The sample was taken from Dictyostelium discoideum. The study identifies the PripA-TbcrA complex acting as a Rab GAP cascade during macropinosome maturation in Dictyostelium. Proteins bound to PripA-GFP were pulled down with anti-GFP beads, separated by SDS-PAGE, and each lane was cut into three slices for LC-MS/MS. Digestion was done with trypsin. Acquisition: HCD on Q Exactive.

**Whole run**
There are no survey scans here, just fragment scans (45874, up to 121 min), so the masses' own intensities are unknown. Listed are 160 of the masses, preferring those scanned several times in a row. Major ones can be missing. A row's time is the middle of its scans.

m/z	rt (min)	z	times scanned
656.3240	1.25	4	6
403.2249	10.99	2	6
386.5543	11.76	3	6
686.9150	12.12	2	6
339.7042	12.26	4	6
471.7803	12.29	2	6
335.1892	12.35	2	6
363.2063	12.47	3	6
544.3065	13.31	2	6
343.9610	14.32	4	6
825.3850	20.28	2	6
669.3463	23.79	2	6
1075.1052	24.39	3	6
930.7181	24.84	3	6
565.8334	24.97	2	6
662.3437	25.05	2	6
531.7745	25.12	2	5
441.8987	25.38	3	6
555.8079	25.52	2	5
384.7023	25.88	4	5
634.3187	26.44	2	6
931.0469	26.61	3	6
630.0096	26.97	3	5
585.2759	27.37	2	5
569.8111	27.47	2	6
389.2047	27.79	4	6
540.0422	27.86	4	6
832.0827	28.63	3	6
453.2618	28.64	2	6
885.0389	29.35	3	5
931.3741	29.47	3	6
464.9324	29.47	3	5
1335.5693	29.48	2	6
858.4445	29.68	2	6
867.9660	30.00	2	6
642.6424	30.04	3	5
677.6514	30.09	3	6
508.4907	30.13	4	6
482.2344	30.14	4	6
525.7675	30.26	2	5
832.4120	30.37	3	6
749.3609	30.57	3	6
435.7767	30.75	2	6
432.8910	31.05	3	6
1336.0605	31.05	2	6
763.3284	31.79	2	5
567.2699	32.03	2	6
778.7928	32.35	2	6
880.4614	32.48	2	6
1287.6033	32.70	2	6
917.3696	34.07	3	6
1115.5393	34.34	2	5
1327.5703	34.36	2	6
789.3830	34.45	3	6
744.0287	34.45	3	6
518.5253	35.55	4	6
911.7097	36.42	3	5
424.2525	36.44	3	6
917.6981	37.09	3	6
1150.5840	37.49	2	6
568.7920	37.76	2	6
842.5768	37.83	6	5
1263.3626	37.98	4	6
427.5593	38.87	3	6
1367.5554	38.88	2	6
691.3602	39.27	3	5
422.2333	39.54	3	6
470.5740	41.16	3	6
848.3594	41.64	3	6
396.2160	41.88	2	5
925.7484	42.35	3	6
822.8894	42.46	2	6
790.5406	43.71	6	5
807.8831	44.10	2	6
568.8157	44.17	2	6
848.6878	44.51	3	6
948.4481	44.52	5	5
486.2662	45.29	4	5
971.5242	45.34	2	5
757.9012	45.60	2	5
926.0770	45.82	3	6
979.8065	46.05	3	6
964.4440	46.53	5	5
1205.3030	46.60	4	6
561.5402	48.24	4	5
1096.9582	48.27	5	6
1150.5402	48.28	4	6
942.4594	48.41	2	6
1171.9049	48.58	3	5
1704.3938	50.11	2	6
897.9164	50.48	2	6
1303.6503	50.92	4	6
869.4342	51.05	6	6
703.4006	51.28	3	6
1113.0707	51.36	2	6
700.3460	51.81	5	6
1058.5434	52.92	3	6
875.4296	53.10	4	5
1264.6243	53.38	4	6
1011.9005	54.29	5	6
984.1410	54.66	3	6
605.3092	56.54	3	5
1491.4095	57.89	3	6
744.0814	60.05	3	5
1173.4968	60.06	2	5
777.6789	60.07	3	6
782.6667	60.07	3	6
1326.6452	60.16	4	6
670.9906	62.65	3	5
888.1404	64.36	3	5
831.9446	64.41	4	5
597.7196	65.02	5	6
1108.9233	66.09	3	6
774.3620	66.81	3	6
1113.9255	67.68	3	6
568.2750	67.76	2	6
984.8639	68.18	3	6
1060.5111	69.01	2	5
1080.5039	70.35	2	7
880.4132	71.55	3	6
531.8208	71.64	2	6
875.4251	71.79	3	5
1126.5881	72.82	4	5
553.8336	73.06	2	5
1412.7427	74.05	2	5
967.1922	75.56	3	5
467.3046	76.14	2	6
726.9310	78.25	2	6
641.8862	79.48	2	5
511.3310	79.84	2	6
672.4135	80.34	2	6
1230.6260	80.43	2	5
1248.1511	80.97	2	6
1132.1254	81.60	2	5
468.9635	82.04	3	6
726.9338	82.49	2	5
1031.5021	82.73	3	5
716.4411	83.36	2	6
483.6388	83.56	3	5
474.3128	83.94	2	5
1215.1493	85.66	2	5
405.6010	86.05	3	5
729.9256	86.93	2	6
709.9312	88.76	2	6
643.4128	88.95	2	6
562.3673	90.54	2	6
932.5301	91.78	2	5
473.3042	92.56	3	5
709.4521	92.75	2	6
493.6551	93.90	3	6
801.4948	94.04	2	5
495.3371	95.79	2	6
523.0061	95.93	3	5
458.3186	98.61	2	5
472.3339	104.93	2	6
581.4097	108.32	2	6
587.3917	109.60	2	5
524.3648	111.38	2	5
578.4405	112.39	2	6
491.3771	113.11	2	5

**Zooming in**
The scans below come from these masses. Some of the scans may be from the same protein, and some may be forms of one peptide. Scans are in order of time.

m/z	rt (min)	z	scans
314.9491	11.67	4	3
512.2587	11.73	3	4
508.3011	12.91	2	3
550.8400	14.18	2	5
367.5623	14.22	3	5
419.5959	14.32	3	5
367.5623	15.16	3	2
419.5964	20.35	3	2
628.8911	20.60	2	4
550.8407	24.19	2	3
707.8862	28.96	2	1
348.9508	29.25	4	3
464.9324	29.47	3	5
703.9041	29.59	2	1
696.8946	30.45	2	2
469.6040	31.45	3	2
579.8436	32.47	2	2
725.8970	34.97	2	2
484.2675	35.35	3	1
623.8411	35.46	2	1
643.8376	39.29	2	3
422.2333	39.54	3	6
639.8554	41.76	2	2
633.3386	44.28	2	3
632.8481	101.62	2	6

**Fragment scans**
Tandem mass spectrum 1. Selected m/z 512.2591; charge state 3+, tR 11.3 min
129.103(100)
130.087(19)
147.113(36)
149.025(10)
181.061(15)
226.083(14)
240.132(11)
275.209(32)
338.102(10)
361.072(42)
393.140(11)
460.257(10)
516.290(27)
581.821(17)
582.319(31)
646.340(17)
Peak annotations:
129.103 → y(1)-H2O
130.087 → y(1)-NH3
147.113 → y(1)
226.083 → b(2)-H2O
275.209 → y(2)
516.290 → y(8)++
581.821 → y(9)++
646.340 → y(10)++
Putative peptide: ENEMLRQETEKK
Posterior probability: 90%
Could also be: none
Source protein: PH domain-containing protein DDB_G0275795 (DDB_G0275795, Q1ZXL0)

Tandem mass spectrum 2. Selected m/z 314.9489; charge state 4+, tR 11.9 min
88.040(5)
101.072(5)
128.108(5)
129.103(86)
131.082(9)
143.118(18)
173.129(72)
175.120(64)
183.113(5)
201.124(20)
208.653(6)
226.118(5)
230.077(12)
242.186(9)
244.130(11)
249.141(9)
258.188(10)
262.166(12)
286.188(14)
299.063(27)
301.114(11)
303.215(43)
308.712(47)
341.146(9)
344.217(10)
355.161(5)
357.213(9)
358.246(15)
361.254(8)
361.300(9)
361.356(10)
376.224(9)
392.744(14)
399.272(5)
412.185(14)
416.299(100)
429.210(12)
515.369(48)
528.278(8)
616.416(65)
Peak annotations:
88.040 → imm. D
173.129 → VT-CO internal
175.120 → y(1)
183.113 → VT-H2O internal
201.124 → VT internal
208.653 → y(3)++
230.077 → DN internal
242.186 → b(2)
244.130 → KD internal
258.188 → y(4)++
286.188 → y(2)-NH3
301.114 → DNA internal
303.215 → y(2)
308.712 → y(5)++
357.213 → b(3)
358.246 → y(6)++
399.272 → y(3)-NH3
416.299 → y(3)
429.210 → KDNA internal
515.369 → y(4)
616.416 → y(5)
Putative peptide: LKDNAVTVIKR
Posterior probability: 99%
Could also be: none
Source protein: PH domain-containing protein DDB_G0275795 (DDB_G0275795, Q1ZXL0)

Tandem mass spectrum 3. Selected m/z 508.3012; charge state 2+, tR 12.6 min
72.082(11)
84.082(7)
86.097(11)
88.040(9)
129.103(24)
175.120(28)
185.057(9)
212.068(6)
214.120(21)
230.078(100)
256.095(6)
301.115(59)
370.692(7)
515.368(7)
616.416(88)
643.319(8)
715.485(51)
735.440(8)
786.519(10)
Relative to scan 2, the neutral mass is about 241.18 Da lighter. Shared peaks include that scan's y(1), y(4) and y(5).
Peak annotations:
72.082 → imm. V
84.082 → imm. K-NH3
86.097 → imm. L/I
88.040 → a(1)
175.120 → y(1)
212.068 → b(2)-H2O
230.078 → b(2)
301.115 → b(3)
515.368 → y(4)
616.416 → y(5)
715.485 → y(6)
786.519 → y(7)
Putative peptide: DNAVTVIKR
Posterior probability: 99%
Could also be: none
Source protein: PH domain-containing protein DDB_G0275795 (DDB_G0275795, Q1ZXL0)

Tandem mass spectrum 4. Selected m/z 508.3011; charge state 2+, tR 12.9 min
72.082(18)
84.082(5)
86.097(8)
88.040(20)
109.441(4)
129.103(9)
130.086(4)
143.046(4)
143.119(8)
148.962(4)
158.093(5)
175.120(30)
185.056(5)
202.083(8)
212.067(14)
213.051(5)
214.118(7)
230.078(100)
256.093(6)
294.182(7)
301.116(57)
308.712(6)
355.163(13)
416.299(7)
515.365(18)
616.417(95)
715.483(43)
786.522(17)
Same precursor as scan 3 and at about the same time. The peaks in common include that scan's b(2), b(3), y(1), y(4), y(5), y(6) and y(7).
Peak annotations:
72.082 → imm. V
84.082 → imm. K-NH3
86.097 → imm. L/I
88.040 → a(1)
158.093 → y(1)-NH3
175.120 → y(1)
202.083 → a(2)
212.067 → b(2)-H2O
213.051 → b(2)-NH3
230.078 → b(2)
301.116 → b(3)
308.712 → y(5)++
416.299 → y(3)
515.365 → y(4)
616.417 → y(5)
715.483 → y(6)
786.522 → y(7)
Putative peptide: DNAVTVIKR
Posterior probability: 99%
Could also be: none
Source protein: PH domain-containing protein DDB_G0275795 (DDB_G0275795, Q1ZXL0)

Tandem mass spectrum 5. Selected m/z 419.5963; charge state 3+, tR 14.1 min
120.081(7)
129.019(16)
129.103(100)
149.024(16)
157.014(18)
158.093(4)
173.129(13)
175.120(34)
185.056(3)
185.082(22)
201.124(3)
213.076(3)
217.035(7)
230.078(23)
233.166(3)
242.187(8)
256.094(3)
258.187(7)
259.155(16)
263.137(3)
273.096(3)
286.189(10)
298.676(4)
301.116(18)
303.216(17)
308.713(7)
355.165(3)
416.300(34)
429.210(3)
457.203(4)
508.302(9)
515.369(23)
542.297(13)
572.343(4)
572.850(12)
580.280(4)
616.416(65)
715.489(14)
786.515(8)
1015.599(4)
The same neutral mass as scan 2, at another charge, but 2 min later. Shared peaks include that scan's b(2), y(1), y(2), y(3), y(4), y(4)++, y(5) and y(5)++.
Peak annotations:
158.093 → y(1)-NH3
173.129 → VT-CO internal
175.120 → y(1)
201.124 → VT internal
230.078 → DN internal
242.187 → b(2)
258.187 → y(4)++
263.137 → b(5)-NH3++
286.189 → y(2)-NH3
301.116 → DNA internal
303.216 → y(2)
308.713 → y(5)++
416.300 → y(3)
429.210 → KDNA internal
508.302 → y(9)++
515.369 → y(4)
542.297 → b(5)
572.343 → y(10)++
616.416 → y(5)
715.489 → y(6)
786.515 → y(7)
1015.599 → y(9)
Putative peptide: LKDNAVTVIKR
Posterior probability: 99%
Could also be: none
Source protein: PH domain-containing protein DDB_G0275795 (DDB_G0275795, Q1ZXL0)

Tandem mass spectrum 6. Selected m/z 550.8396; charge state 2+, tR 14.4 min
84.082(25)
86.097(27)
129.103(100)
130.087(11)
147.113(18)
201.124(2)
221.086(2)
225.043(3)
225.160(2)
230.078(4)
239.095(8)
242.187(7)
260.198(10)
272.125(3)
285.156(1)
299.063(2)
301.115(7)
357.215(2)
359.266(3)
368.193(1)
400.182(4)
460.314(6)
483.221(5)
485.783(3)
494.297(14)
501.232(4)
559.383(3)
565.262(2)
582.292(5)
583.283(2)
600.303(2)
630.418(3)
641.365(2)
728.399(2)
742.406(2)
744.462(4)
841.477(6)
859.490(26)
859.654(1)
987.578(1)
Against scan 2, the neutral mass is about 156.10 Da lighter. Recurring here: scan 2's b(2) and b(3). Moved by the same mass: that scan's y(2) to 147.113 (y(1) here), y(3) to 260.198 (y(2) here), y(4) to 359.266 (y(3) here), y(5) to 460.314 (y(4) here).
Peak annotations:
84.082 → imm. K-NH3
86.097 → imm. L/I
129.103 → y(1)-H2O
130.087 → y(1)-NH3
147.113 → y(1)
201.124 → VT internal
225.160 → b(2)-NH3
230.078 → DN internal
242.187 → b(2)
260.198 → y(2)
285.156 → NAV internal
301.115 → DNA internal
357.215 → b(3)
359.266 → y(3)
400.182 → DNAV internal
460.314 → y(4)
485.783 → y(9)-NH3++
494.297 → y(9)++
559.383 → y(5)
630.418 → y(6)
641.365 → b(6)
742.406 → b(7)
744.462 → y(7)
841.477 → b(8)
859.490 → y(8)
987.578 → y(9)
Putative peptide: LKDNAVTVIK
Posterior probability: 99%
Could also be: none
Source protein: PH domain-containing protein DDB_G0275795 (DDB_G0275795, Q1ZXL0)

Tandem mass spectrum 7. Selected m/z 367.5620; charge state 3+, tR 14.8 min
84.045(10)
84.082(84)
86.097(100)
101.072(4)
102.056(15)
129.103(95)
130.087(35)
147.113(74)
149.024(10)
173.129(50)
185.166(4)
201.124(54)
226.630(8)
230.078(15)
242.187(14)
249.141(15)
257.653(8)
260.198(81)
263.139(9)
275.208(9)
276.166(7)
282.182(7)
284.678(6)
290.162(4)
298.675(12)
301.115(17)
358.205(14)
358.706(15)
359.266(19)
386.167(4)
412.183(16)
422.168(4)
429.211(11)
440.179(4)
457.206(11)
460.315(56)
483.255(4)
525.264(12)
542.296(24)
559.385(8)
The same neutral mass as scan 6, at another charge and at about the same time. Recurring here: that scan's b(2), y(1), y(2), y(3), y(4) and y(5).
Peak annotations:
84.082 → imm. K-NH3
86.097 → imm. L/I
129.103 → y(1)-H2O
130.087 → y(1)-NH3
147.113 → y(1)
173.129 → VT-CO internal
201.124 → VT internal
230.078 → DN internal
242.187 → b(2)
260.198 → y(2)
263.139 → b(5)-NH3++
301.115 → DNA internal
359.266 → y(3)
429.211 → KDNA internal
460.315 → y(4)
525.264 → b(5)-NH3
542.296 → b(5)
559.385 → y(5)
Putative peptide: LKDNAVTVIK
Posterior probability: 99%
Could also be: none
Source protein: PH domain-containing protein DDB_G0275795 (DDB_G0275795, Q1ZXL0)

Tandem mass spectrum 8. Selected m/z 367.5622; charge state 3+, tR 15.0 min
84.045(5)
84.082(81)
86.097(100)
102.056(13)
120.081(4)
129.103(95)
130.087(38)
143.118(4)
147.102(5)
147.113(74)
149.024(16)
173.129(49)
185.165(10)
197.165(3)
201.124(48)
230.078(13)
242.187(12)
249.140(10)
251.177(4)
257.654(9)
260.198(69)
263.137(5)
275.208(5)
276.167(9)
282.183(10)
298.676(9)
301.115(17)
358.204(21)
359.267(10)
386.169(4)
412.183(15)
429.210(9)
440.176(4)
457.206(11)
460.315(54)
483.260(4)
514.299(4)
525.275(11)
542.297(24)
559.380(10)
The same neutral mass as scan 6, in a different charge state. The peaks in common include scan 6's b(2), y(1), y(2), y(3), y(4) and y(5).
Peak annotations:
84.082 → imm. K-NH3
86.097 → imm. L/I
129.103 → y(1)-H2O
130.087 → y(1)-NH3
147.113 → y(1)
173.129 → VT-CO internal
201.124 → VT internal
230.078 → DN internal
242.187 → b(2)
260.198 → y(2)
263.137 → b(5)-NH3++
301.115 → DNA internal
359.267 → y(3)
429.210 → KDNA internal
460.315 → y(4)
514.299 → a(5)
542.297 → b(5)
559.380 → y(5)
Putative peptide: LKDNAVTVIK
Posterior probability: 99%
Could also be: none
Source protein: PH domain-containing protein DDB_G0275795 (DDB_G0275795, Q1ZXL0)

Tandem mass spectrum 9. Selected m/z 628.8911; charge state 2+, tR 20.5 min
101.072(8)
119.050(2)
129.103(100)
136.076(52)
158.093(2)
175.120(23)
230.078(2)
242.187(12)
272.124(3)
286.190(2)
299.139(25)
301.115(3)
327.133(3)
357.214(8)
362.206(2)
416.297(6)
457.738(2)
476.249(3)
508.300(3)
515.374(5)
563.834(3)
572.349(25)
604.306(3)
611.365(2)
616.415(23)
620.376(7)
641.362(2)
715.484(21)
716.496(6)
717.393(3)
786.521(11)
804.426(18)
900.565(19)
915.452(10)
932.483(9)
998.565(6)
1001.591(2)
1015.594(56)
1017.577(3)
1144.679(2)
The same neutral mass as scan 5, at another charge, but 6 min later. Recurring here: scan 5's y(1), y(3), y(5), y(6), y(7), y(9), y(9)++ and y(10)++.
Peak annotations:
158.093 → y(1)-NH3
175.120 → y(1)
230.078 → DN internal
242.187 → b(2)
286.190 → y(2)-NH3
301.115 → DNA internal
357.214 → b(3)
416.297 → y(3)
508.300 → y(9)++
563.834 → y(10)-NH3++
572.349 → y(10)++
616.415 → y(5)
620.376 → p-NH3++
641.362 → b(6)
715.484 → y(6)
786.521 → y(7)
900.565 → y(8)
998.565 → y(9)-NH3
1015.594 → y(9)
Putative peptide: LKDNAVTVIKR
Posterior probability: 99%
Could also be: none
Source protein: PH domain-containing protein DDB_G0275795 (DDB_G0275795, Q1ZXL0)
Likely interfering peptide: YYQSLQNSQK (2+, m/z 629.81): b(2) 327.133, y(3) 362.206, y(4) 476.249, y(5) 604.306, y(6) 717.393, y(7) 804.426, y(8) 932.483

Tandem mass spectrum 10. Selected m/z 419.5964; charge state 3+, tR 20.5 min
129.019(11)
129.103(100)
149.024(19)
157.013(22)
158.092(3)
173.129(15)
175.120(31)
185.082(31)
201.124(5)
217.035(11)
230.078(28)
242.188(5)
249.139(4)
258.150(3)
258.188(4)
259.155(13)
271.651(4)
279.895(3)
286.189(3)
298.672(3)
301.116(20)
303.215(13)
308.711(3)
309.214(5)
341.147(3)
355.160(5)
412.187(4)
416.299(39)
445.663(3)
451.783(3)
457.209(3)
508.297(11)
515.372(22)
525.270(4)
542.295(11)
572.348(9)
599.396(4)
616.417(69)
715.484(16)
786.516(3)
The same neutral mass as scan 9, at another charge and at about the same time. The peaks in common include that scan's b(2), y(1), y(3), y(5), y(6), y(7), y(9)++ and y(10)++.
Peak annotations:
158.092 → y(1)-NH3
173.129 → VT-CO internal
175.120 → y(1)
201.124 → VT internal
230.078 → DN internal
242.188 → b(2)
258.188 → y(4)++
271.651 → b(5)++
286.189 → y(2)-NH3
301.116 → DNA internal
303.215 → y(2)
308.711 → y(5)++
416.299 → y(3)
508.297 → y(9)++
515.372 → y(4)
525.270 → b(5)-NH3
542.295 → b(5)
572.348 → y(10)++
599.396 → y(5)-NH3
616.417 → y(5)
715.484 → y(6)
786.516 → y(7)
Putative peptide: LKDNAVTVIKR
Posterior probability: 99%
Could also be: none
Source protein: PH domain-containing protein DDB_G0275795 (DDB_G0275795, Q1ZXL0)

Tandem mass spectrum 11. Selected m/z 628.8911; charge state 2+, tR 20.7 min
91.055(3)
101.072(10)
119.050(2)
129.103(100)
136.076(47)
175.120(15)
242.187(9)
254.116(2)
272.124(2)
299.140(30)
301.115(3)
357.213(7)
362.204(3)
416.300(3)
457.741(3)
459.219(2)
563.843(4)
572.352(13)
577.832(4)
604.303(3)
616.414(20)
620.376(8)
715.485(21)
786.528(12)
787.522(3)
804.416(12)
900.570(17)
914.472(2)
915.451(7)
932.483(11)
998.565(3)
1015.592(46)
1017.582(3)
Same precursor as scan 9 and at about the same time. The peaks in common include scan 9's y(1), y(3), y(5), y(6), y(7), y(8), y(9) and y(10)++.
Peak annotations:
175.120 → y(1)
242.187 → b(2)
301.115 → DNA internal
357.213 → b(3)
416.300 → y(3)
563.843 → y(10)-NH3++
572.352 → y(10)++
616.414 → y(5)
620.376 → p-NH3++
715.485 → y(6)
786.528 → y(7)
900.570 → y(8)
998.565 → y(9)-NH3
1015.592 → y(9)
Putative peptide: LKDNAVTVIKR
Posterior probability: 99%
Could also be: none
Source protein: PH domain-containing protein DDB_G0275795 (DDB_G0275795, Q1ZXL0)

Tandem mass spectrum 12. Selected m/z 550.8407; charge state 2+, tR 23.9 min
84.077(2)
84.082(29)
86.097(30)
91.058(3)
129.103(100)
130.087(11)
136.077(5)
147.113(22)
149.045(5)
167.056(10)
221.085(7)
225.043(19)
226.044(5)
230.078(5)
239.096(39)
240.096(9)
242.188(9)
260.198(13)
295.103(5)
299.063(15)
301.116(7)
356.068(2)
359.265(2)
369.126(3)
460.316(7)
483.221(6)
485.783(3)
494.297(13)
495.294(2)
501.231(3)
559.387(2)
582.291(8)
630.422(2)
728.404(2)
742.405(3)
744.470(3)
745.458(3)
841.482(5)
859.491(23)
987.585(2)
The same neutral mass as scan 8, at another charge, but 9 min later. Recurring here: scan 8's b(2), y(1), y(2), y(3), y(4) and y(5).
Peak annotations:
84.082 → imm. K-NH3
86.097 → imm. L/I
129.103 → y(1)-H2O
130.087 → y(1)-NH3
147.113 → y(1)
242.188 → b(2)
260.198 → y(2)
301.116 → DNA internal
359.265 → y(3)
460.316 → y(4)
485.783 → y(9)-NH3++
494.297 → y(9)++
559.387 → y(5)
630.422 → y(6)
744.470 → y(7)
841.482 → b(8)
859.491 → y(8)
987.585 → y(9)
Putative peptide: LKDNAVTVIK
Posterior probability: 99%
Could also be: none
Source protein: PH domain-containing protein DDB_G0275795 (DDB_G0275795, Q1ZXL0)

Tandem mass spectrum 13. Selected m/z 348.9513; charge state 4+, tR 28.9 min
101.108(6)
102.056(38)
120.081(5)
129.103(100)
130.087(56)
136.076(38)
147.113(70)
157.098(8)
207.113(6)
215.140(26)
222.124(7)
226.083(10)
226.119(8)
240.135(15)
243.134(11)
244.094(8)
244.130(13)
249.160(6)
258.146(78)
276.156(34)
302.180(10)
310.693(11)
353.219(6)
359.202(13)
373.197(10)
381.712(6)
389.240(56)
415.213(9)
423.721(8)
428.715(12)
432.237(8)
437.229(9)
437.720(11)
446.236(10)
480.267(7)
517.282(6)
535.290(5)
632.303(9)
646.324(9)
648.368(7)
Peak annotations:
101.108 → a(1)
102.056 → imm. E
129.103 → y(1)-H2O
130.087 → y(1)-NH3
136.076 → imm. Y
147.113 → y(1)
215.140 → EL-CO internal
226.083 → NE-H2O internal
226.119 → b(2)-H2O
243.134 → EL internal
244.094 → NE internal
244.130 → b(2)
258.146 → y(2)-H2O
276.156 → y(2)
373.197 → b(6)-NH3++
381.712 → b(6)++
389.240 → y(3)
437.229 → b(7)-H2O++
437.720 → b(7)-NH3++
446.236 → b(7)++
517.282 → b(4)-H2O
535.290 → b(4)
648.368 → b(5)
Putative peptide: KDKYINELLEK
Posterior probability: 99%
Could also be: none
Source protein: PH domain-containing protein DDB_G0275795 (DDB_G0275795, Q1ZXL0)

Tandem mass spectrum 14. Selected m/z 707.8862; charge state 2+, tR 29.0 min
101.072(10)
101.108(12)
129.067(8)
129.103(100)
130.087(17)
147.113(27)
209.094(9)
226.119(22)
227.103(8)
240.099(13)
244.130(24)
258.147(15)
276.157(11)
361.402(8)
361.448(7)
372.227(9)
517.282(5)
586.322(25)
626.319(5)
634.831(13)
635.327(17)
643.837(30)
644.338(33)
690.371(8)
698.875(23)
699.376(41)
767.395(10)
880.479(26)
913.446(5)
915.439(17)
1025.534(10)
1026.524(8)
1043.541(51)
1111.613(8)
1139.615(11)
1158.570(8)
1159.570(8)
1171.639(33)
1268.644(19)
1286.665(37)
Relative to scan 13, this peptide measures about 21.98 Da heavier. Recurring here: that scan's b(2), y(1) and y(2).
Peak annotations:
101.108 → a(1)
129.103 → y(1)-H2O
130.087 → y(1)-NH3
147.113 → y(1)
226.119 → b(2)-H2O
227.103 → b(2)-NH3
244.130 → b(2)
258.147 → y(2)-H2O
276.157 → y(2)
372.227 → b(3)
517.282 → b(4)-H2O
586.322 → y(9)++
626.319 → b(10)-NH3++
634.831 → b(10)++
635.327 → b(10)++ isotope
643.837 → y(10)++
644.338 → y(10)++ isotope
698.875 → p-H2O++
699.376 → p-NH3++
767.395 → y(6)
880.479 → y(7)
913.446 → b(7)
1025.534 → y(8)-H2O
1026.524 → b(8)
1043.541 → y(8)
1111.613 → a(9)
1139.615 → b(9)
1171.639 → y(9)
1286.665 → y(10)
Putative peptide: KDKYINELLEK + a sodium ion in place of a proton (+21.982 Da) (site open)
Posterior probability: 90%
Could also be: none
Source protein: PH domain-containing protein DDB_G0275795 (DDB_G0275795, Q1ZXL0)

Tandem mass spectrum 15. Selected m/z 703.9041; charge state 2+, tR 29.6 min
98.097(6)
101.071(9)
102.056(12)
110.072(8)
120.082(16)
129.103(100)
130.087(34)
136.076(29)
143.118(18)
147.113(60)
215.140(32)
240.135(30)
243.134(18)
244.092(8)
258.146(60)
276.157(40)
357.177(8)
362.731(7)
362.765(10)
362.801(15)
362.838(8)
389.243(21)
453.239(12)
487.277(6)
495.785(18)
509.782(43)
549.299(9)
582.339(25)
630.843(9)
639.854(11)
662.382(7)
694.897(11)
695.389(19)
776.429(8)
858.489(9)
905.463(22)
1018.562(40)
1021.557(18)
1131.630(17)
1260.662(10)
Peak annotations: none
Putative peptide: not identified

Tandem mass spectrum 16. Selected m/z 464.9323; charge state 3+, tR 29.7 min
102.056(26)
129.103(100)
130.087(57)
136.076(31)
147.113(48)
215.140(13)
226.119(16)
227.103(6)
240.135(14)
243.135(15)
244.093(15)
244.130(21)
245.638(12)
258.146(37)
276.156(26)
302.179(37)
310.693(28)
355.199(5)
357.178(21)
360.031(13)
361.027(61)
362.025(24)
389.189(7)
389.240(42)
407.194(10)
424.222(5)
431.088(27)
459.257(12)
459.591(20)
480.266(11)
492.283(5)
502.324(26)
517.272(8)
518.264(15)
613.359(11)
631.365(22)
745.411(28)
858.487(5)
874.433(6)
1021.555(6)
The same neutral mass as scan 13, at another charge. The peaks in common include that scan's b(2), y(1), y(2) and y(3).
Peak annotations:
102.056 → imm. E
129.103 → y(1)-H2O
130.087 → y(1)-NH3
136.076 → imm. Y
147.113 → y(1)
215.140 → EL-CO internal
226.119 → b(2)-H2O
227.103 → b(2)-NH3
243.135 → EL internal
244.093 → NE internal
244.130 → b(2)
258.146 → y(2)-H2O
276.156 → y(2)
355.199 → b(3)-NH3
357.178 → INE internal
389.240 → y(3)
407.194 → DKY internal
459.257 → p-NH3+++
502.324 → y(4)
518.264 → b(4)-NH3
613.359 → y(5)-H2O
631.365 → y(5)
745.411 → y(6)
858.487 → y(7)
874.433 → b(7)-NH3
1021.555 → y(8)
Putative peptide: KDKYINELLEK
Posterior probability: 99%
Could also be: none
Source protein: PH domain-containing protein DDB_G0275795 (DDB_G0275795, Q1ZXL0)

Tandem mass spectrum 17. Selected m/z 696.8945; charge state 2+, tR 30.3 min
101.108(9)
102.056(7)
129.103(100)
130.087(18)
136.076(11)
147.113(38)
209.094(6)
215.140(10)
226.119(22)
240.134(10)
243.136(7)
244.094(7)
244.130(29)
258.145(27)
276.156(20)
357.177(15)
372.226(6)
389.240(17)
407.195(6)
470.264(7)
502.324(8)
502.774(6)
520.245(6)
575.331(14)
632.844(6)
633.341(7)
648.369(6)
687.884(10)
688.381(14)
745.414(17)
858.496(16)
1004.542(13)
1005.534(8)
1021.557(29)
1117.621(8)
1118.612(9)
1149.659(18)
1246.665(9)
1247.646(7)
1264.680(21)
Same neutral mass as scan 16, in a different charge state. The peaks in common include scan 16's b(2), y(1), y(2), y(3), y(4), y(6), y(7) and y(8).
Peak annotations:
101.108 → a(1)
102.056 → imm. E
129.103 → y(1)-H2O
130.087 → y(1)-NH3
136.076 → imm. Y
147.113 → y(1)
215.140 → EL-CO internal
226.119 → b(2)-H2O
243.136 → EL internal
244.094 → NE internal
244.130 → b(2)
258.145 → y(2)-H2O
276.156 → y(2)
357.177 → INE internal
372.226 → b(3)
389.240 → y(3)
407.195 → DKY internal
470.264 → INEL internal
502.324 → y(4)
502.774 → b(8)++
520.245 → YINE internal
575.331 → y(9)++
632.844 → y(10)++
633.341 → y(10)++ isotope
648.369 → b(5)
687.884 → p-H2O++
688.381 → p-NH3++
745.414 → y(6)
858.496 → y(7)
1004.542 → b(8)
1021.557 → y(8)
1117.621 → b(9)
1149.659 → y(9)
1246.665 → b(10)
1247.646 → y(10)-NH3
1264.680 → y(10)
Putative peptide: KDKYINELLEK
Posterior probability: 99%
Could also be: none
Source protein: PH domain-containing protein DDB_G0275795 (DDB_G0275795, Q1ZXL0)

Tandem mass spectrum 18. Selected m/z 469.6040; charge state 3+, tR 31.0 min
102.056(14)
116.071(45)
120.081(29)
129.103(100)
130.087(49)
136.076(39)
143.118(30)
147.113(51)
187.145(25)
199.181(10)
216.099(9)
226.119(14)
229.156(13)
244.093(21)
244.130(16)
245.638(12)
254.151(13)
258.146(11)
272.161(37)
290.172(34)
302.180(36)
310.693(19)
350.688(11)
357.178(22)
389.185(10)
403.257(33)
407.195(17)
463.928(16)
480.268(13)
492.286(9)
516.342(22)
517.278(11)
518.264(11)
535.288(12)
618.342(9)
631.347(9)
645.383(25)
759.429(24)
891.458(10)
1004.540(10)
Relative to scan 13, the neutral mass is about 14.01 Da heavier. Recurring here: scan 13's b(2), b(4) and y(1). Moved by the same mass: that scan's y(2) to 290.172, y(3) to 403.257.
Peak annotations:
102.056 → imm. E
129.103 → y(1)-H2O
130.087 → y(1)-NH3
136.076 → imm. Y
147.113 → y(1)
216.099 → NE-CO internal
226.119 → b(2)-H2O
244.093 → NE internal
244.130 → b(2)
272.161 → y(2)-H2O
290.172 → y(2)
357.178 → INE internal
403.257 → y(3)
407.195 → DKY internal
463.928 → p-NH3+++
516.342 → y(4)
517.278 → b(4)-H2O
518.264 → b(4)-NH3
535.288 → b(4)
631.347 → b(5)-NH3
645.383 → y(5)
759.429 → y(6)
891.458 → b(7)
1004.540 → b(8)
Putative peptide: KDKYINELLE(me)K
Posterior probability: 90%
Could also be: none
Source protein: PH domain-containing protein DDB_G0275795 (DDB_G0275795, Q1ZXL0)

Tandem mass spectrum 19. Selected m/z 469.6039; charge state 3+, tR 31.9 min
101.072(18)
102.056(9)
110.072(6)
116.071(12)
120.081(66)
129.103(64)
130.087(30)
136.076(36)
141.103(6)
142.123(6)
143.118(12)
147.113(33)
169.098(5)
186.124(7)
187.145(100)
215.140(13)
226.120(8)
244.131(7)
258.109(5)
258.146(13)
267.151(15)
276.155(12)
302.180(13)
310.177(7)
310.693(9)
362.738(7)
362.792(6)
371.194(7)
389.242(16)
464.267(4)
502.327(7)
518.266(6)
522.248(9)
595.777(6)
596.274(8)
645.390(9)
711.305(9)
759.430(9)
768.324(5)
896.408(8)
The same precursor as scan 18. A modification may sit on another residue here, which would move the fragments between the two sites. Shared peaks include scan 18's b(2), y(1), y(5) and y(6).
Peak annotations:
102.056 → imm. E
129.103 → y(1)-H2O
130.087 → y(1)-NH3
136.076 → imm. Y
147.113 → y(1)
226.120 → b(2)-H2O
244.131 → b(2)
258.146 → y(2)-H2O
276.155 → y(2)
371.194 → INE(me) internal
389.242 → y(3)
502.327 → y(4)
518.266 → b(4)-NH3
645.390 → y(5)
759.430 → y(6)
Putative peptide: KDKYINE(me)LLEK
Posterior probability: 90%
Could also be: none
Source protein: PH domain-containing protein DDB_G0275795 (DDB_G0275795, Q1ZXL0)

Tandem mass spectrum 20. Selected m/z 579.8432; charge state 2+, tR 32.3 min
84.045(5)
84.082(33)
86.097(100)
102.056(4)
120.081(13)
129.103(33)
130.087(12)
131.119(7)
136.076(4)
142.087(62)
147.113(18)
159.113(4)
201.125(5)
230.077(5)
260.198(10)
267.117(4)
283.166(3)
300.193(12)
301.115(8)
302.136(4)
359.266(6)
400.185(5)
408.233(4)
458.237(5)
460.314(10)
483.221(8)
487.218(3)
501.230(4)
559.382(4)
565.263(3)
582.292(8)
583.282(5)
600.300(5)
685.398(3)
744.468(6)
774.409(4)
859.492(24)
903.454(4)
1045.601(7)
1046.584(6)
Relative to scan 12, the neutral mass is about 58.01 Da heavier. Recurring here: scan 12's y(1), y(2), y(3), y(4), y(5), y(7) and y(8). Moved by the same mass: scan 12's b(2) to 300.193, y(9) to 1045.601.
Peak annotations:
84.082 → imm. K-NH3
86.097 → imm. L/I
129.103 → y(1)-H2O
130.087 → y(1)-NH3
147.113 → y(1)
201.125 → VT internal
230.077 → DN internal
260.198 → y(2)
283.166 → b(2)-NH3
300.193 → b(2)
301.115 → DNA internal
302.136 → K(cm)D internal
359.266 → y(3)
400.185 → DNAV internal
460.314 → y(4)
487.218 → K(cm)DNA internal
559.382 → y(5)
582.292 → b(5)-H2O
600.300 → b(5)
744.468 → y(7)
859.492 → y(8)
1045.601 → y(9)
Putative peptide: LK(cm)DNAVTVIK
Posterior probability: 75%
Could also be: something else [25%]
Source protein: PH domain-containing protein DDB_G0275795 (DDB_G0275795, Q1ZXL0), if the peptide is right

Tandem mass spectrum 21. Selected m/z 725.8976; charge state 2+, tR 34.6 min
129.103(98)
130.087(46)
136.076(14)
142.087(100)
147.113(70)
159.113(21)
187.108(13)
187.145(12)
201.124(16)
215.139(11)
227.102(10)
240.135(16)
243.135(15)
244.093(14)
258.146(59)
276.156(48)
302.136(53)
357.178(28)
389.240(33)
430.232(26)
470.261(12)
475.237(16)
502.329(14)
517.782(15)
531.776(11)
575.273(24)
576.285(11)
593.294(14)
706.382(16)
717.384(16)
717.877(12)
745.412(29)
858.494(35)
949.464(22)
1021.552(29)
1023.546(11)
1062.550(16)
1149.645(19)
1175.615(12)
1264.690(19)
Compared with scan 13, this peptide measures about 58.00 Da heavier. The peaks in common include scan 13's y(1), y(2) and y(3). Shifted by that mass, divided by the ion's charge: that scan's b(2) to 302.136, b(4) to 593.294, b(5) to 706.382, b(7)++ to 475.237.
Peak annotations:
129.103 → y(1)-H2O
130.087 → y(1)-NH3
136.076 → imm. Y
147.113 → y(1)
159.113 → a(1)
215.139 → EL-CO internal
243.135 → EL internal
244.093 → NE internal
258.146 → y(2)-H2O
276.156 → y(2)
302.136 → b(2)
357.178 → INE internal
389.240 → y(3)
430.232 → b(3)
470.261 → INEL internal
475.237 → b(7)++
502.329 → y(4)
531.776 → b(8)++
593.294 → b(4)
706.382 → b(5)
717.384 → p-NH3++
745.412 → y(6)
858.494 → y(7)
949.464 → b(7)
1021.552 → y(8)
1062.550 → b(8)
1149.645 → y(9)
1264.690 → y(10)
Putative peptide: K(cm)DKYINELLEK
Posterior probability: 70%
Could also be: something else [30%]
Source protein: PH domain-containing protein DDB_G0275795 (DDB_G0275795, Q1ZXL0), if the peptide is right

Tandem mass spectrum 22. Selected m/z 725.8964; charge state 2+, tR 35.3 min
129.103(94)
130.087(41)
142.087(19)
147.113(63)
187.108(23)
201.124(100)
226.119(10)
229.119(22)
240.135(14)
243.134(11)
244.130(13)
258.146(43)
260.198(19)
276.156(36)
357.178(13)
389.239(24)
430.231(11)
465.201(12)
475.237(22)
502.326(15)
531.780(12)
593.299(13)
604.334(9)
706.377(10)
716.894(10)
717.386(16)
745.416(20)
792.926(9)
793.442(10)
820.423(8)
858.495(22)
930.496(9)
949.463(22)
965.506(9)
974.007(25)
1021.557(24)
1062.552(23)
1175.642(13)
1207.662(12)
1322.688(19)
Compared with scan 13, this peptide measures about 58.00 Da heavier. The peaks in common include that scan's b(2), y(1), y(2) and y(3). Moved by the same mass, divided by the ion's charge: that scan's b(4) to 593.299, b(5) to 706.377, b(7)++ to 475.237.
Peak annotations:
129.103 → y(1)-H2O
130.087 → y(1)-NH3
147.113 → y(1)
226.119 → b(2)-H2O
243.134 → EL internal
244.130 → b(2)
258.146 → y(2)-H2O
276.156 → y(2)
357.178 → INE internal
389.239 → y(3)
430.231 → b(3)
465.201 → DK(cm)Y internal
475.237 → b(7)++
502.326 → y(4)
531.780 → b(8)++
593.299 → b(4)
604.334 → y(9)++
706.377 → b(5)
716.894 → p-H2O++
717.386 → p-NH3++
745.416 → y(6)
820.423 → b(6)
858.495 → y(7)
949.463 → b(7)
1021.557 → y(8)
1062.552 → b(8)
1175.642 → b(9)
1207.662 → y(9)
1322.688 → y(10)
Putative peptide: KDK(cm)YINELLEK
Posterior probability: 75%
Could also be: something else [25%]
Source protein: PH domain-containing protein DDB_G0275795 (DDB_G0275795, Q1ZXL0), if the peptide is right

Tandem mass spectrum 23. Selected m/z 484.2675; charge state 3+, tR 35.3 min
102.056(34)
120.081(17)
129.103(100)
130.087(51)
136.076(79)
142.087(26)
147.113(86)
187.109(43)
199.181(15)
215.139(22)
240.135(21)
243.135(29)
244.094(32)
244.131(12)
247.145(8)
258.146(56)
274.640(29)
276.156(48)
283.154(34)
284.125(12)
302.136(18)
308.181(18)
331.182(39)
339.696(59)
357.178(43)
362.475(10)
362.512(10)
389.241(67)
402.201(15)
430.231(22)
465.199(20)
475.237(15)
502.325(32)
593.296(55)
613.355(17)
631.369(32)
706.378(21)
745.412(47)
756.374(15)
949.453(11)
Against scan 13, this peptide measures about 58.00 Da heavier. The peaks in common include that scan's y(1), y(2) and y(3). Moved by the same mass, divided by the ion's charge: scan 13's b(2) to 302.136, b(4) to 593.296, b(5) to 706.378, b(7)++ to 475.237.
Peak annotations:
102.056 → imm. E
129.103 → y(1)-H2O
130.087 → y(1)-NH3
136.076 → imm. Y
147.113 → y(1)
215.139 → EL-CO internal
243.135 → EL internal
244.094 → NE internal
244.131 → DK internal
258.146 → y(2)-H2O
276.156 → y(2)
284.125 → b(2)-H2O
302.136 → b(2)
357.178 → INE internal
389.241 → y(3)
402.201 → b(6)-NH3++
430.231 → b(3)
475.237 → b(7)++
502.325 → y(4)
593.296 → b(4)
613.355 → y(5)-H2O
631.369 → y(5)
706.378 → b(5)
745.412 → y(6)
Putative peptide: K(cm)DKYINELLEK
Posterior probability: 70%
Could also be: something else [30%]
Source protein: PH domain-containing protein DDB_G0275795 (DDB_G0275795, Q1ZXL0), if the peptide is right

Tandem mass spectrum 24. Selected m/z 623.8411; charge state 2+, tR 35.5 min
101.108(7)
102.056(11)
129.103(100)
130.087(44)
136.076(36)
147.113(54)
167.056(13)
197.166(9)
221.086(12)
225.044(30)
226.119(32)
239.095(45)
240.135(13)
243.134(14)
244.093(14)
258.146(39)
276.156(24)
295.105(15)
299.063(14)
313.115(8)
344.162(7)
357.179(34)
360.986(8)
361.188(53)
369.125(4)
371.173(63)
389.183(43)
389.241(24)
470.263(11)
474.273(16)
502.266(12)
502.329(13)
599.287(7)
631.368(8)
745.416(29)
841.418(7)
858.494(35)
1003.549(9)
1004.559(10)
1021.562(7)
Relative to scan 17, this peptide measures about 146.11 Da lighter. The peaks in common include that scan's y(1), y(2), y(3), y(4), y(6), y(7) and y(8). Moved by the same mass: scan 17's b(3) to 226.119 (b(2) here), b(5) to 502.266 (b(4) here).
Peak annotations:
101.108 → imm. K
102.056 → imm. E
129.103 → y(1)-H2O
130.087 → y(1)-NH3
136.076 → imm. Y
147.113 → y(1)
226.119 → b(2)
243.134 → EL internal
244.093 → NE internal
258.146 → y(2)-H2O
276.156 → y(2)
357.179 → INE internal
361.188 → a(3)
371.173 → b(3)-H2O
389.183 → b(3)
389.241 → y(3)
470.263 → INEL internal
474.273 → a(4)
502.266 → b(4)
502.329 → y(4)
599.287 → b(5)-NH3
631.368 → y(5)
745.416 → y(6)
841.418 → b(7)-NH3
858.494 → y(7)
1003.549 → y(8)-H2O
1004.559 → y(8)-H2O isotope
1021.562 → y(8)
Putative peptide: D(-h2o)KYINELLEK
Posterior probability: 90%
Could also be: none
Source protein: PH domain-containing protein DDB_G0275795 (DDB_G0275795, Q1ZXL0)

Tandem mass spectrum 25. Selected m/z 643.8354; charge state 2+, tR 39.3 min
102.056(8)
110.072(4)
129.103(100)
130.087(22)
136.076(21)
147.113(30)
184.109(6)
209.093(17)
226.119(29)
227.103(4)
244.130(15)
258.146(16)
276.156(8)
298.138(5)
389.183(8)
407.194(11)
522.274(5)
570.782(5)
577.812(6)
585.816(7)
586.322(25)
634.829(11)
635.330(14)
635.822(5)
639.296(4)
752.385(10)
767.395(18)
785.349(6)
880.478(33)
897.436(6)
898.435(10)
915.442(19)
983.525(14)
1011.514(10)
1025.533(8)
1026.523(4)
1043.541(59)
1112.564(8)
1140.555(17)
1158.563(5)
Compared with scan 14, the neutral mass is about 128.10 Da lighter. Recurring here: scan 14's y(1), y(2), y(6), y(7), y(8) and y(9)++. Shifted by that mass, divided by the ion's charge: scan 14's b(3) to 244.130 (b(2) here), b(7) to 785.349 (b(6) here), b(8) to 898.435 (b(7) here), b(9) to 1011.514 (b(8) here), b(10)++ to 570.782 (b(9)++ here).
Peak annotations:
102.056 → imm. E
129.103 → y(1)-H2O
130.087 → y(1)-NH3
136.076 → imm. Y
147.113 → y(1)
226.119 → b(2)-H2O
227.103 → b(2)-NH3
244.130 → b(2)
258.146 → y(2)-H2O
276.156 → y(2)
389.183 → b(3)-H2O
407.194 → b(3)
522.274 → y(8)++
570.782 → b(9)++
577.812 → y(9)-NH3++
586.322 → y(9)++
634.829 → p-H2O++
635.330 → p-H2O++ isotope
767.395 → y(6)
785.349 → b(6)
880.478 → y(7)
898.435 → b(7)
983.525 → a(8)
1011.514 → b(8)
1025.533 → y(8)-H2O
1026.523 → y(8)-NH3
1043.541 → y(8)
1112.564 → a(9)
1140.555 → b(9)
Putative peptide: DKYINELLEK + a sodium ion in place of a proton (+21.982 Da) (site open)
Posterior probability: 90%
Could also be: none
Source protein: PH domain-containing protein DDB_G0275795 (DDB_G0275795, Q1ZXL0)

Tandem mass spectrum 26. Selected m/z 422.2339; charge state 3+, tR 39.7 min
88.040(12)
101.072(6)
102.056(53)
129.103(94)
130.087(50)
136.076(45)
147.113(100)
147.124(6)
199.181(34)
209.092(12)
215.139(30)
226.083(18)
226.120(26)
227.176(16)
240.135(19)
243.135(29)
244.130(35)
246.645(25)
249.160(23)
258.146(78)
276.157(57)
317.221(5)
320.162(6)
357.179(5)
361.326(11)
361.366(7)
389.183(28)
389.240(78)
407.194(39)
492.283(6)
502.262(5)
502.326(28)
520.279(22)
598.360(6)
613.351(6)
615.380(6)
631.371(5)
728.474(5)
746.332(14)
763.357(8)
Relative to scan 24, the neutral mass is about 18.01 Da heavier. The peaks in common include that scan's y(1), y(2), y(3), y(4) and y(5). Shifted by that mass: scan 24's b(2) to 244.130, b(3) to 407.194, b(4) to 520.279.
Peak annotations:
88.040 → a(1)
102.056 → imm. E
129.103 → y(1)-H2O
130.087 → y(1)-NH3
136.076 → imm. Y
147.113 → y(1)
199.181 → LL-CO internal
215.139 → EL-CO internal
226.120 → b(2)-H2O
227.176 → LL internal
243.135 → EL internal
244.130 → b(2)
258.146 → y(2)-H2O
276.157 → y(2)
357.179 → INE internal
389.183 → b(3)-H2O
389.240 → y(3)
407.194 → b(3)
492.283 → a(4)
502.326 → y(4)
520.279 → b(4)
613.351 → y(5)-H2O
631.371 → y(5)
746.332 → b(6)-NH3
763.357 → b(6)
Putative peptide: DKYINELLEK
Posterior probability: 99%
Could also be: none
Source protein: PH domain-containing protein DDB_G0275795 (DDB_G0275795, Q1ZXL0)

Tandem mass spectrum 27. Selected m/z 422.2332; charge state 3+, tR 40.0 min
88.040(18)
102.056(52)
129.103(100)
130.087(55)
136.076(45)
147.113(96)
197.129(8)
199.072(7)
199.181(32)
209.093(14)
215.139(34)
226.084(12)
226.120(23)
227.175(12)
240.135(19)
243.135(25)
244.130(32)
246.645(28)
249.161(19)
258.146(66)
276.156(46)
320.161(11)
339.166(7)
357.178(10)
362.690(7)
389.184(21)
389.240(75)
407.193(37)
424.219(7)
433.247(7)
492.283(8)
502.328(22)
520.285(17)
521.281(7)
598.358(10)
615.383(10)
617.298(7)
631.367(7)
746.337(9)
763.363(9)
The same precursor as scan 26 and at about the same time. Shared peaks include that scan's b(2), b(3), b(6), y(1), y(2), y(3), y(4) and y(5).
Peak annotations:
88.040 → a(1)
102.056 → imm. E
129.103 → y(1)-H2O
130.087 → y(1)-NH3
136.076 → imm. Y
147.113 → y(1)
199.181 → LL-CO internal
215.139 → EL-CO internal
226.120 → b(2)-H2O
227.175 → LL internal
243.135 → EL internal
244.130 → b(2)
258.146 → y(2)-H2O
276.156 → y(2)
339.166 → INE-H2O internal
357.178 → INE internal
389.184 → b(3)-H2O
389.240 → y(3)
407.193 → b(3)
502.328 → y(4)
617.298 → b(5)-NH3
631.367 → y(5)
746.337 → b(6)-NH3
763.363 → b(6)
Putative peptide: DKYINELLEK
Posterior probability: 99%
Could also be: none
Source protein: PH domain-containing protein DDB_G0275795 (DDB_G0275795, Q1ZXL0)

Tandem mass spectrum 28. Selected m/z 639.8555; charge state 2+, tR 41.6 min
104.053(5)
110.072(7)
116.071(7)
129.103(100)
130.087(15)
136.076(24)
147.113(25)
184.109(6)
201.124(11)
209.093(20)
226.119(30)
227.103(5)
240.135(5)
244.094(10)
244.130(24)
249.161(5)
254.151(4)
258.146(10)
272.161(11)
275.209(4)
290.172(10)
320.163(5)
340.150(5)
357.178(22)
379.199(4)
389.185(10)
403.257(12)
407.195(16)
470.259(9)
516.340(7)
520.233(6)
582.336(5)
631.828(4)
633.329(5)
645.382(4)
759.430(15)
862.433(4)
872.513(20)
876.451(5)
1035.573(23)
Against scan 26, the neutral mass is about 14.02 Da heavier. Shared peaks include that scan's b(2), b(3) and y(1). Moved by the same mass: scan 26's y(2) to 290.172, y(3) to 403.257, y(4) to 516.340, y(5) to 645.382.
Peak annotations:
129.103 → y(1)-H2O
130.087 → y(1)-NH3
136.076 → imm. Y
147.113 → y(1)
226.119 → b(2)-H2O
227.103 → b(2)-NH3
244.094 → NE internal
244.130 → b(2)
272.161 → y(2)-H2O
290.172 → y(2)
357.178 → INE internal
379.199 → a(3)
389.185 → b(3)-H2O
403.257 → y(3)
407.195 → b(3)
470.259 → INEL internal
516.340 → y(4)
582.336 → y(9)++
645.382 → y(5)
759.430 → y(6)
872.513 → y(7)
876.451 → b(7)
1035.573 → y(8)
Putative peptide: DKYINELLE(me)K
Posterior probability: 90%
Could also be: none
Source protein: PH domain-containing protein DDB_G0275795 (DDB_G0275795, Q1ZXL0)

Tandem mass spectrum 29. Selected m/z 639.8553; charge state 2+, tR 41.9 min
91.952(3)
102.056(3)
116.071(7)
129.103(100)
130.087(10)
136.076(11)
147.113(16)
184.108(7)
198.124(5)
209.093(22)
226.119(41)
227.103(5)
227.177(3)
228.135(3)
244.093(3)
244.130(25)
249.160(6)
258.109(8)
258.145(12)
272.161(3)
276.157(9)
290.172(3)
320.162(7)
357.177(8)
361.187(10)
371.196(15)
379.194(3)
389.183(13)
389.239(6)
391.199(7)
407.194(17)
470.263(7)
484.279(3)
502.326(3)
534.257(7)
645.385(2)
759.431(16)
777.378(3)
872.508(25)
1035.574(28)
Same precursor as scan 28 and at about the same time. A modification may sit on another residue here, which would move the fragments between the two sites. The peaks in common include that scan's b(2), b(3), y(1), y(5), y(6), y(7) and y(8).
Peak annotations:
102.056 → imm. E
129.103 → y(1)-H2O
130.087 → y(1)-NH3
136.076 → imm. Y
147.113 → y(1)
226.119 → b(2)-H2O
227.103 → b(2)-NH3
227.177 → LL internal
228.135 → IN internal
244.130 → b(2)
258.109 → NE(me) internal
258.145 → y(2)-H2O
276.157 → y(2)
371.196 → INE(me) internal
379.194 → a(3)
389.183 → b(3)-H2O
389.239 → y(3)
391.199 → YIN internal
407.194 → b(3)
484.279 → INE(me)L internal
502.326 → y(4)
534.257 → YINE(me) internal
645.385 → y(5)
759.431 → y(6)
777.378 → b(6)
872.508 → y(7)
1035.574 → y(8)
Putative peptide: DKYINE(me)LLEK
Posterior probability: 90%
Could also be: none
Source protein: PH domain-containing protein DDB_G0275795 (DDB_G0275795, Q1ZXL0)

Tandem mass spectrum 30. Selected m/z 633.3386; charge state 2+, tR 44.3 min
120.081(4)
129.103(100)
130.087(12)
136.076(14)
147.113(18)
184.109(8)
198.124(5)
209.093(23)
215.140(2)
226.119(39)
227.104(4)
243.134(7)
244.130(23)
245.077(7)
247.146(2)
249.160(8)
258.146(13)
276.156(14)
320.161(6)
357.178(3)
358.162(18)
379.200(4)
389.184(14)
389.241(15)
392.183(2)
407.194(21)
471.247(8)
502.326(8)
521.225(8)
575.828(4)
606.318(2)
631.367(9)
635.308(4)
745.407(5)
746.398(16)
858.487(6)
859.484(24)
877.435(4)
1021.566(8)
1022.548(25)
Compared with scan 26, the neutral mass is about 0.98 Da heavier. The peaks in common include that scan's b(2), b(3), y(1), y(2), y(3), y(4) and y(5).
Peak annotations:
129.103 → y(1)-H2O
130.087 → y(1)-NH3
136.076 → imm. Y
147.113 → y(1)
215.140 → EL-CO internal
226.119 → b(2)-H2O
227.104 → b(2)-NH3
243.134 → EL internal
244.130 → b(2)
245.077 → N(deam)E internal
258.146 → y(2)-H2O
276.156 → y(2)
358.162 → IN(deam)E internal
379.200 → a(3)
389.184 → b(3)-H2O
389.241 → y(3)
392.183 → YIN(deam) internal
407.194 → b(3)
471.247 → IN(deam)EL internal
502.326 → y(4)
521.225 → YIN(deam)E internal
575.828 → y(9)++
631.367 → y(5)
635.308 → b(5)
746.398 → y(6)
859.484 → y(7)
877.435 → b(7)
1022.548 → y(8)
Putative peptide: DKYIN(deam)ELLEK
Posterior probability: 98%
Could also be: none
Source protein: PH domain-containing protein DDB_G0275795 (DDB_G0275795, Q1ZXL0)

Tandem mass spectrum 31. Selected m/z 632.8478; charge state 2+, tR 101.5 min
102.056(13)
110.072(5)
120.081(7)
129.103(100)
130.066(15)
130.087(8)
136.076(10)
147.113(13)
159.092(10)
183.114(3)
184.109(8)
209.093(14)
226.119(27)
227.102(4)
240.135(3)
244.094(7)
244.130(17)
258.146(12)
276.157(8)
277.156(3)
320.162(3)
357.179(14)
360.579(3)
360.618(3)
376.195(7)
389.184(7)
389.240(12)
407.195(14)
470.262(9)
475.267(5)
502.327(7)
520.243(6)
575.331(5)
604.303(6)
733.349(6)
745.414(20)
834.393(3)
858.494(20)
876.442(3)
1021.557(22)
Same neutral mass as scan 26, at another charge, but 62 min later. Shared peaks include scan 26's b(2), b(3), y(1), y(2), y(3) and y(4).
Peak annotations:
102.056 → imm. E
129.103 → y(1)-H2O
130.087 → y(1)-NH3
136.076 → imm. Y
147.113 → y(1)
226.119 → b(2)-H2O
227.102 → b(2)-NH3
244.094 → NE internal
244.130 → b(2)
258.146 → y(2)-H2O
276.157 → y(2)
277.156 → YI internal
357.179 → INE internal
389.184 → b(3)-H2O
389.240 → y(3)
407.195 → b(3)
470.262 → INEL internal
502.327 → y(4)
520.243 → YINE internal
575.331 → y(9)++
745.414 → y(6)
858.494 → y(7)
876.442 → b(7)
1021.557 → y(8)
Putative peptide: DKYINELLEK
Posterior probability: 99%
Could also be: none
Source protein: PH domain-containing protein DDB_G0275795 (DDB_G0275795, Q1ZXL0)

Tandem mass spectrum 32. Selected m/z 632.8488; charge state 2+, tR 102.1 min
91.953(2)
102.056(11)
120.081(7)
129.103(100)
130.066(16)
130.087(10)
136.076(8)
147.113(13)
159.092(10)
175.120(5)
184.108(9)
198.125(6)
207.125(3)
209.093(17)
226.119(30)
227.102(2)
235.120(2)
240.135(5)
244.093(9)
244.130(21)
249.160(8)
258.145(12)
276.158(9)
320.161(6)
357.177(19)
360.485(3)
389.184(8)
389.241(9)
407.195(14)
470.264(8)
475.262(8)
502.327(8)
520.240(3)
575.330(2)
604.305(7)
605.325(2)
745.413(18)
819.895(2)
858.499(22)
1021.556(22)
The same precursor as scan 31. Recurring here: that scan's y(1), y(2), y(3), y(4), y(6), y(7), y(8) and y(9)++.
Peak annotations:
102.056 → imm. E
129.103 → y(1)-H2O
130.087 → y(1)-NH3
136.076 → imm. Y
147.113 → y(1)
226.119 → b(2)-H2O
227.102 → b(2)-NH3
244.093 → NE internal
244.130 → b(2)
258.145 → y(2)-H2O
276.158 → y(2)
357.177 → INE internal
389.184 → b(3)-H2O
389.241 → y(3)
407.195 → b(3)
470.264 → INEL internal
502.327 → y(4)
520.240 → YINE internal
575.330 → y(9)++
745.413 → y(6)
858.499 → y(7)
1021.556 → y(8)
Putative peptide: DKYINELLEK
Posterior probability: 99%
Could also be: none
Source protein: PH domain-containing protein DDB_G0275795 (DDB_G0275795, Q1ZXL0)

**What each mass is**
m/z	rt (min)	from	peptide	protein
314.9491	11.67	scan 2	LKDNAVTVIKR	DDB_G0275795
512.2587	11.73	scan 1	ENEMLRQETEKK	DDB_G0275795
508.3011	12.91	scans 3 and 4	DNAVTVIKR	DDB_G0275795
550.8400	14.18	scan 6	LKDNAVTVIK	DDB_G0275795
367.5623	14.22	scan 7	LKDNAVTVIK	DDB_G0275795
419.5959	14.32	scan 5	LKDNAVTVIKR	DDB_G0275795
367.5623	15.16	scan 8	LKDNAVTVIK	DDB_G0275795
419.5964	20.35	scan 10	LKDNAVTVIKR	DDB_G0275795
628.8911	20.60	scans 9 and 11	LKDNAVTVIKR	DDB_G0275795
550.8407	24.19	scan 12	LKDNAVTVIK	DDB_G0275795
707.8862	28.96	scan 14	KDKYINELLEK plus a sodium ion in place of a proton (+21.982 Da), site not determined	DDB_G0275795
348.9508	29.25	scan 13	KDKYINELLEK	DDB_G0275795
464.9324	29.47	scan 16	KDKYINELLEK	DDB_G0275795
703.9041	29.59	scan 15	unknown	-
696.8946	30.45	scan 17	KDKYINELLEK	DDB_G0275795
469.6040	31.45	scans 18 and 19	KDKYINE(me)LLEK	DDB_G0275795
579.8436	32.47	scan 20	LK(cm)DNAVTVIK (uncertain)	DDB_G0275795, if the peptide is right
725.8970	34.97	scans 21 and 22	KDK(cm)YINELLEK (uncertain)	DDB_G0275795, if the peptide is right
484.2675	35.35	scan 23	K(cm)DKYINELLEK (uncertain)	DDB_G0275795, if the peptide is right
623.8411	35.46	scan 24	D(-h2o)KYINELLEK	DDB_G0275795
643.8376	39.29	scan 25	DKYINELLEK, carrying a sodium ion in place of a proton (+21.982 Da) at an undetermined site	DDB_G0275795
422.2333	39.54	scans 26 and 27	DKYINELLEK	DDB_G0275795
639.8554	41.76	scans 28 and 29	DKYINELLE(me)K	DDB_G0275795
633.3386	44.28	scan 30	DKYIN(deam)ELLEK	DDB_G0275795
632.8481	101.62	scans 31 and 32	DKYINELLEK	DDB_G0275795

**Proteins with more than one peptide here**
- Scans 1, 2, 3, 4, 5, 6, 7, 8, 9, 10, 11, 12, 13, 14, 16, 17, 18, 19, 24, 25, 26, 27, 28, 29, 30, 31 and 32: 6 peptides of PH domain-containing protein DDB_G0275795 (DDB_G0275795, Q1ZXL0). These scans cover residues 613-645 of its 808 residues. Scans 20, 21, 22 and 23 may belong here too.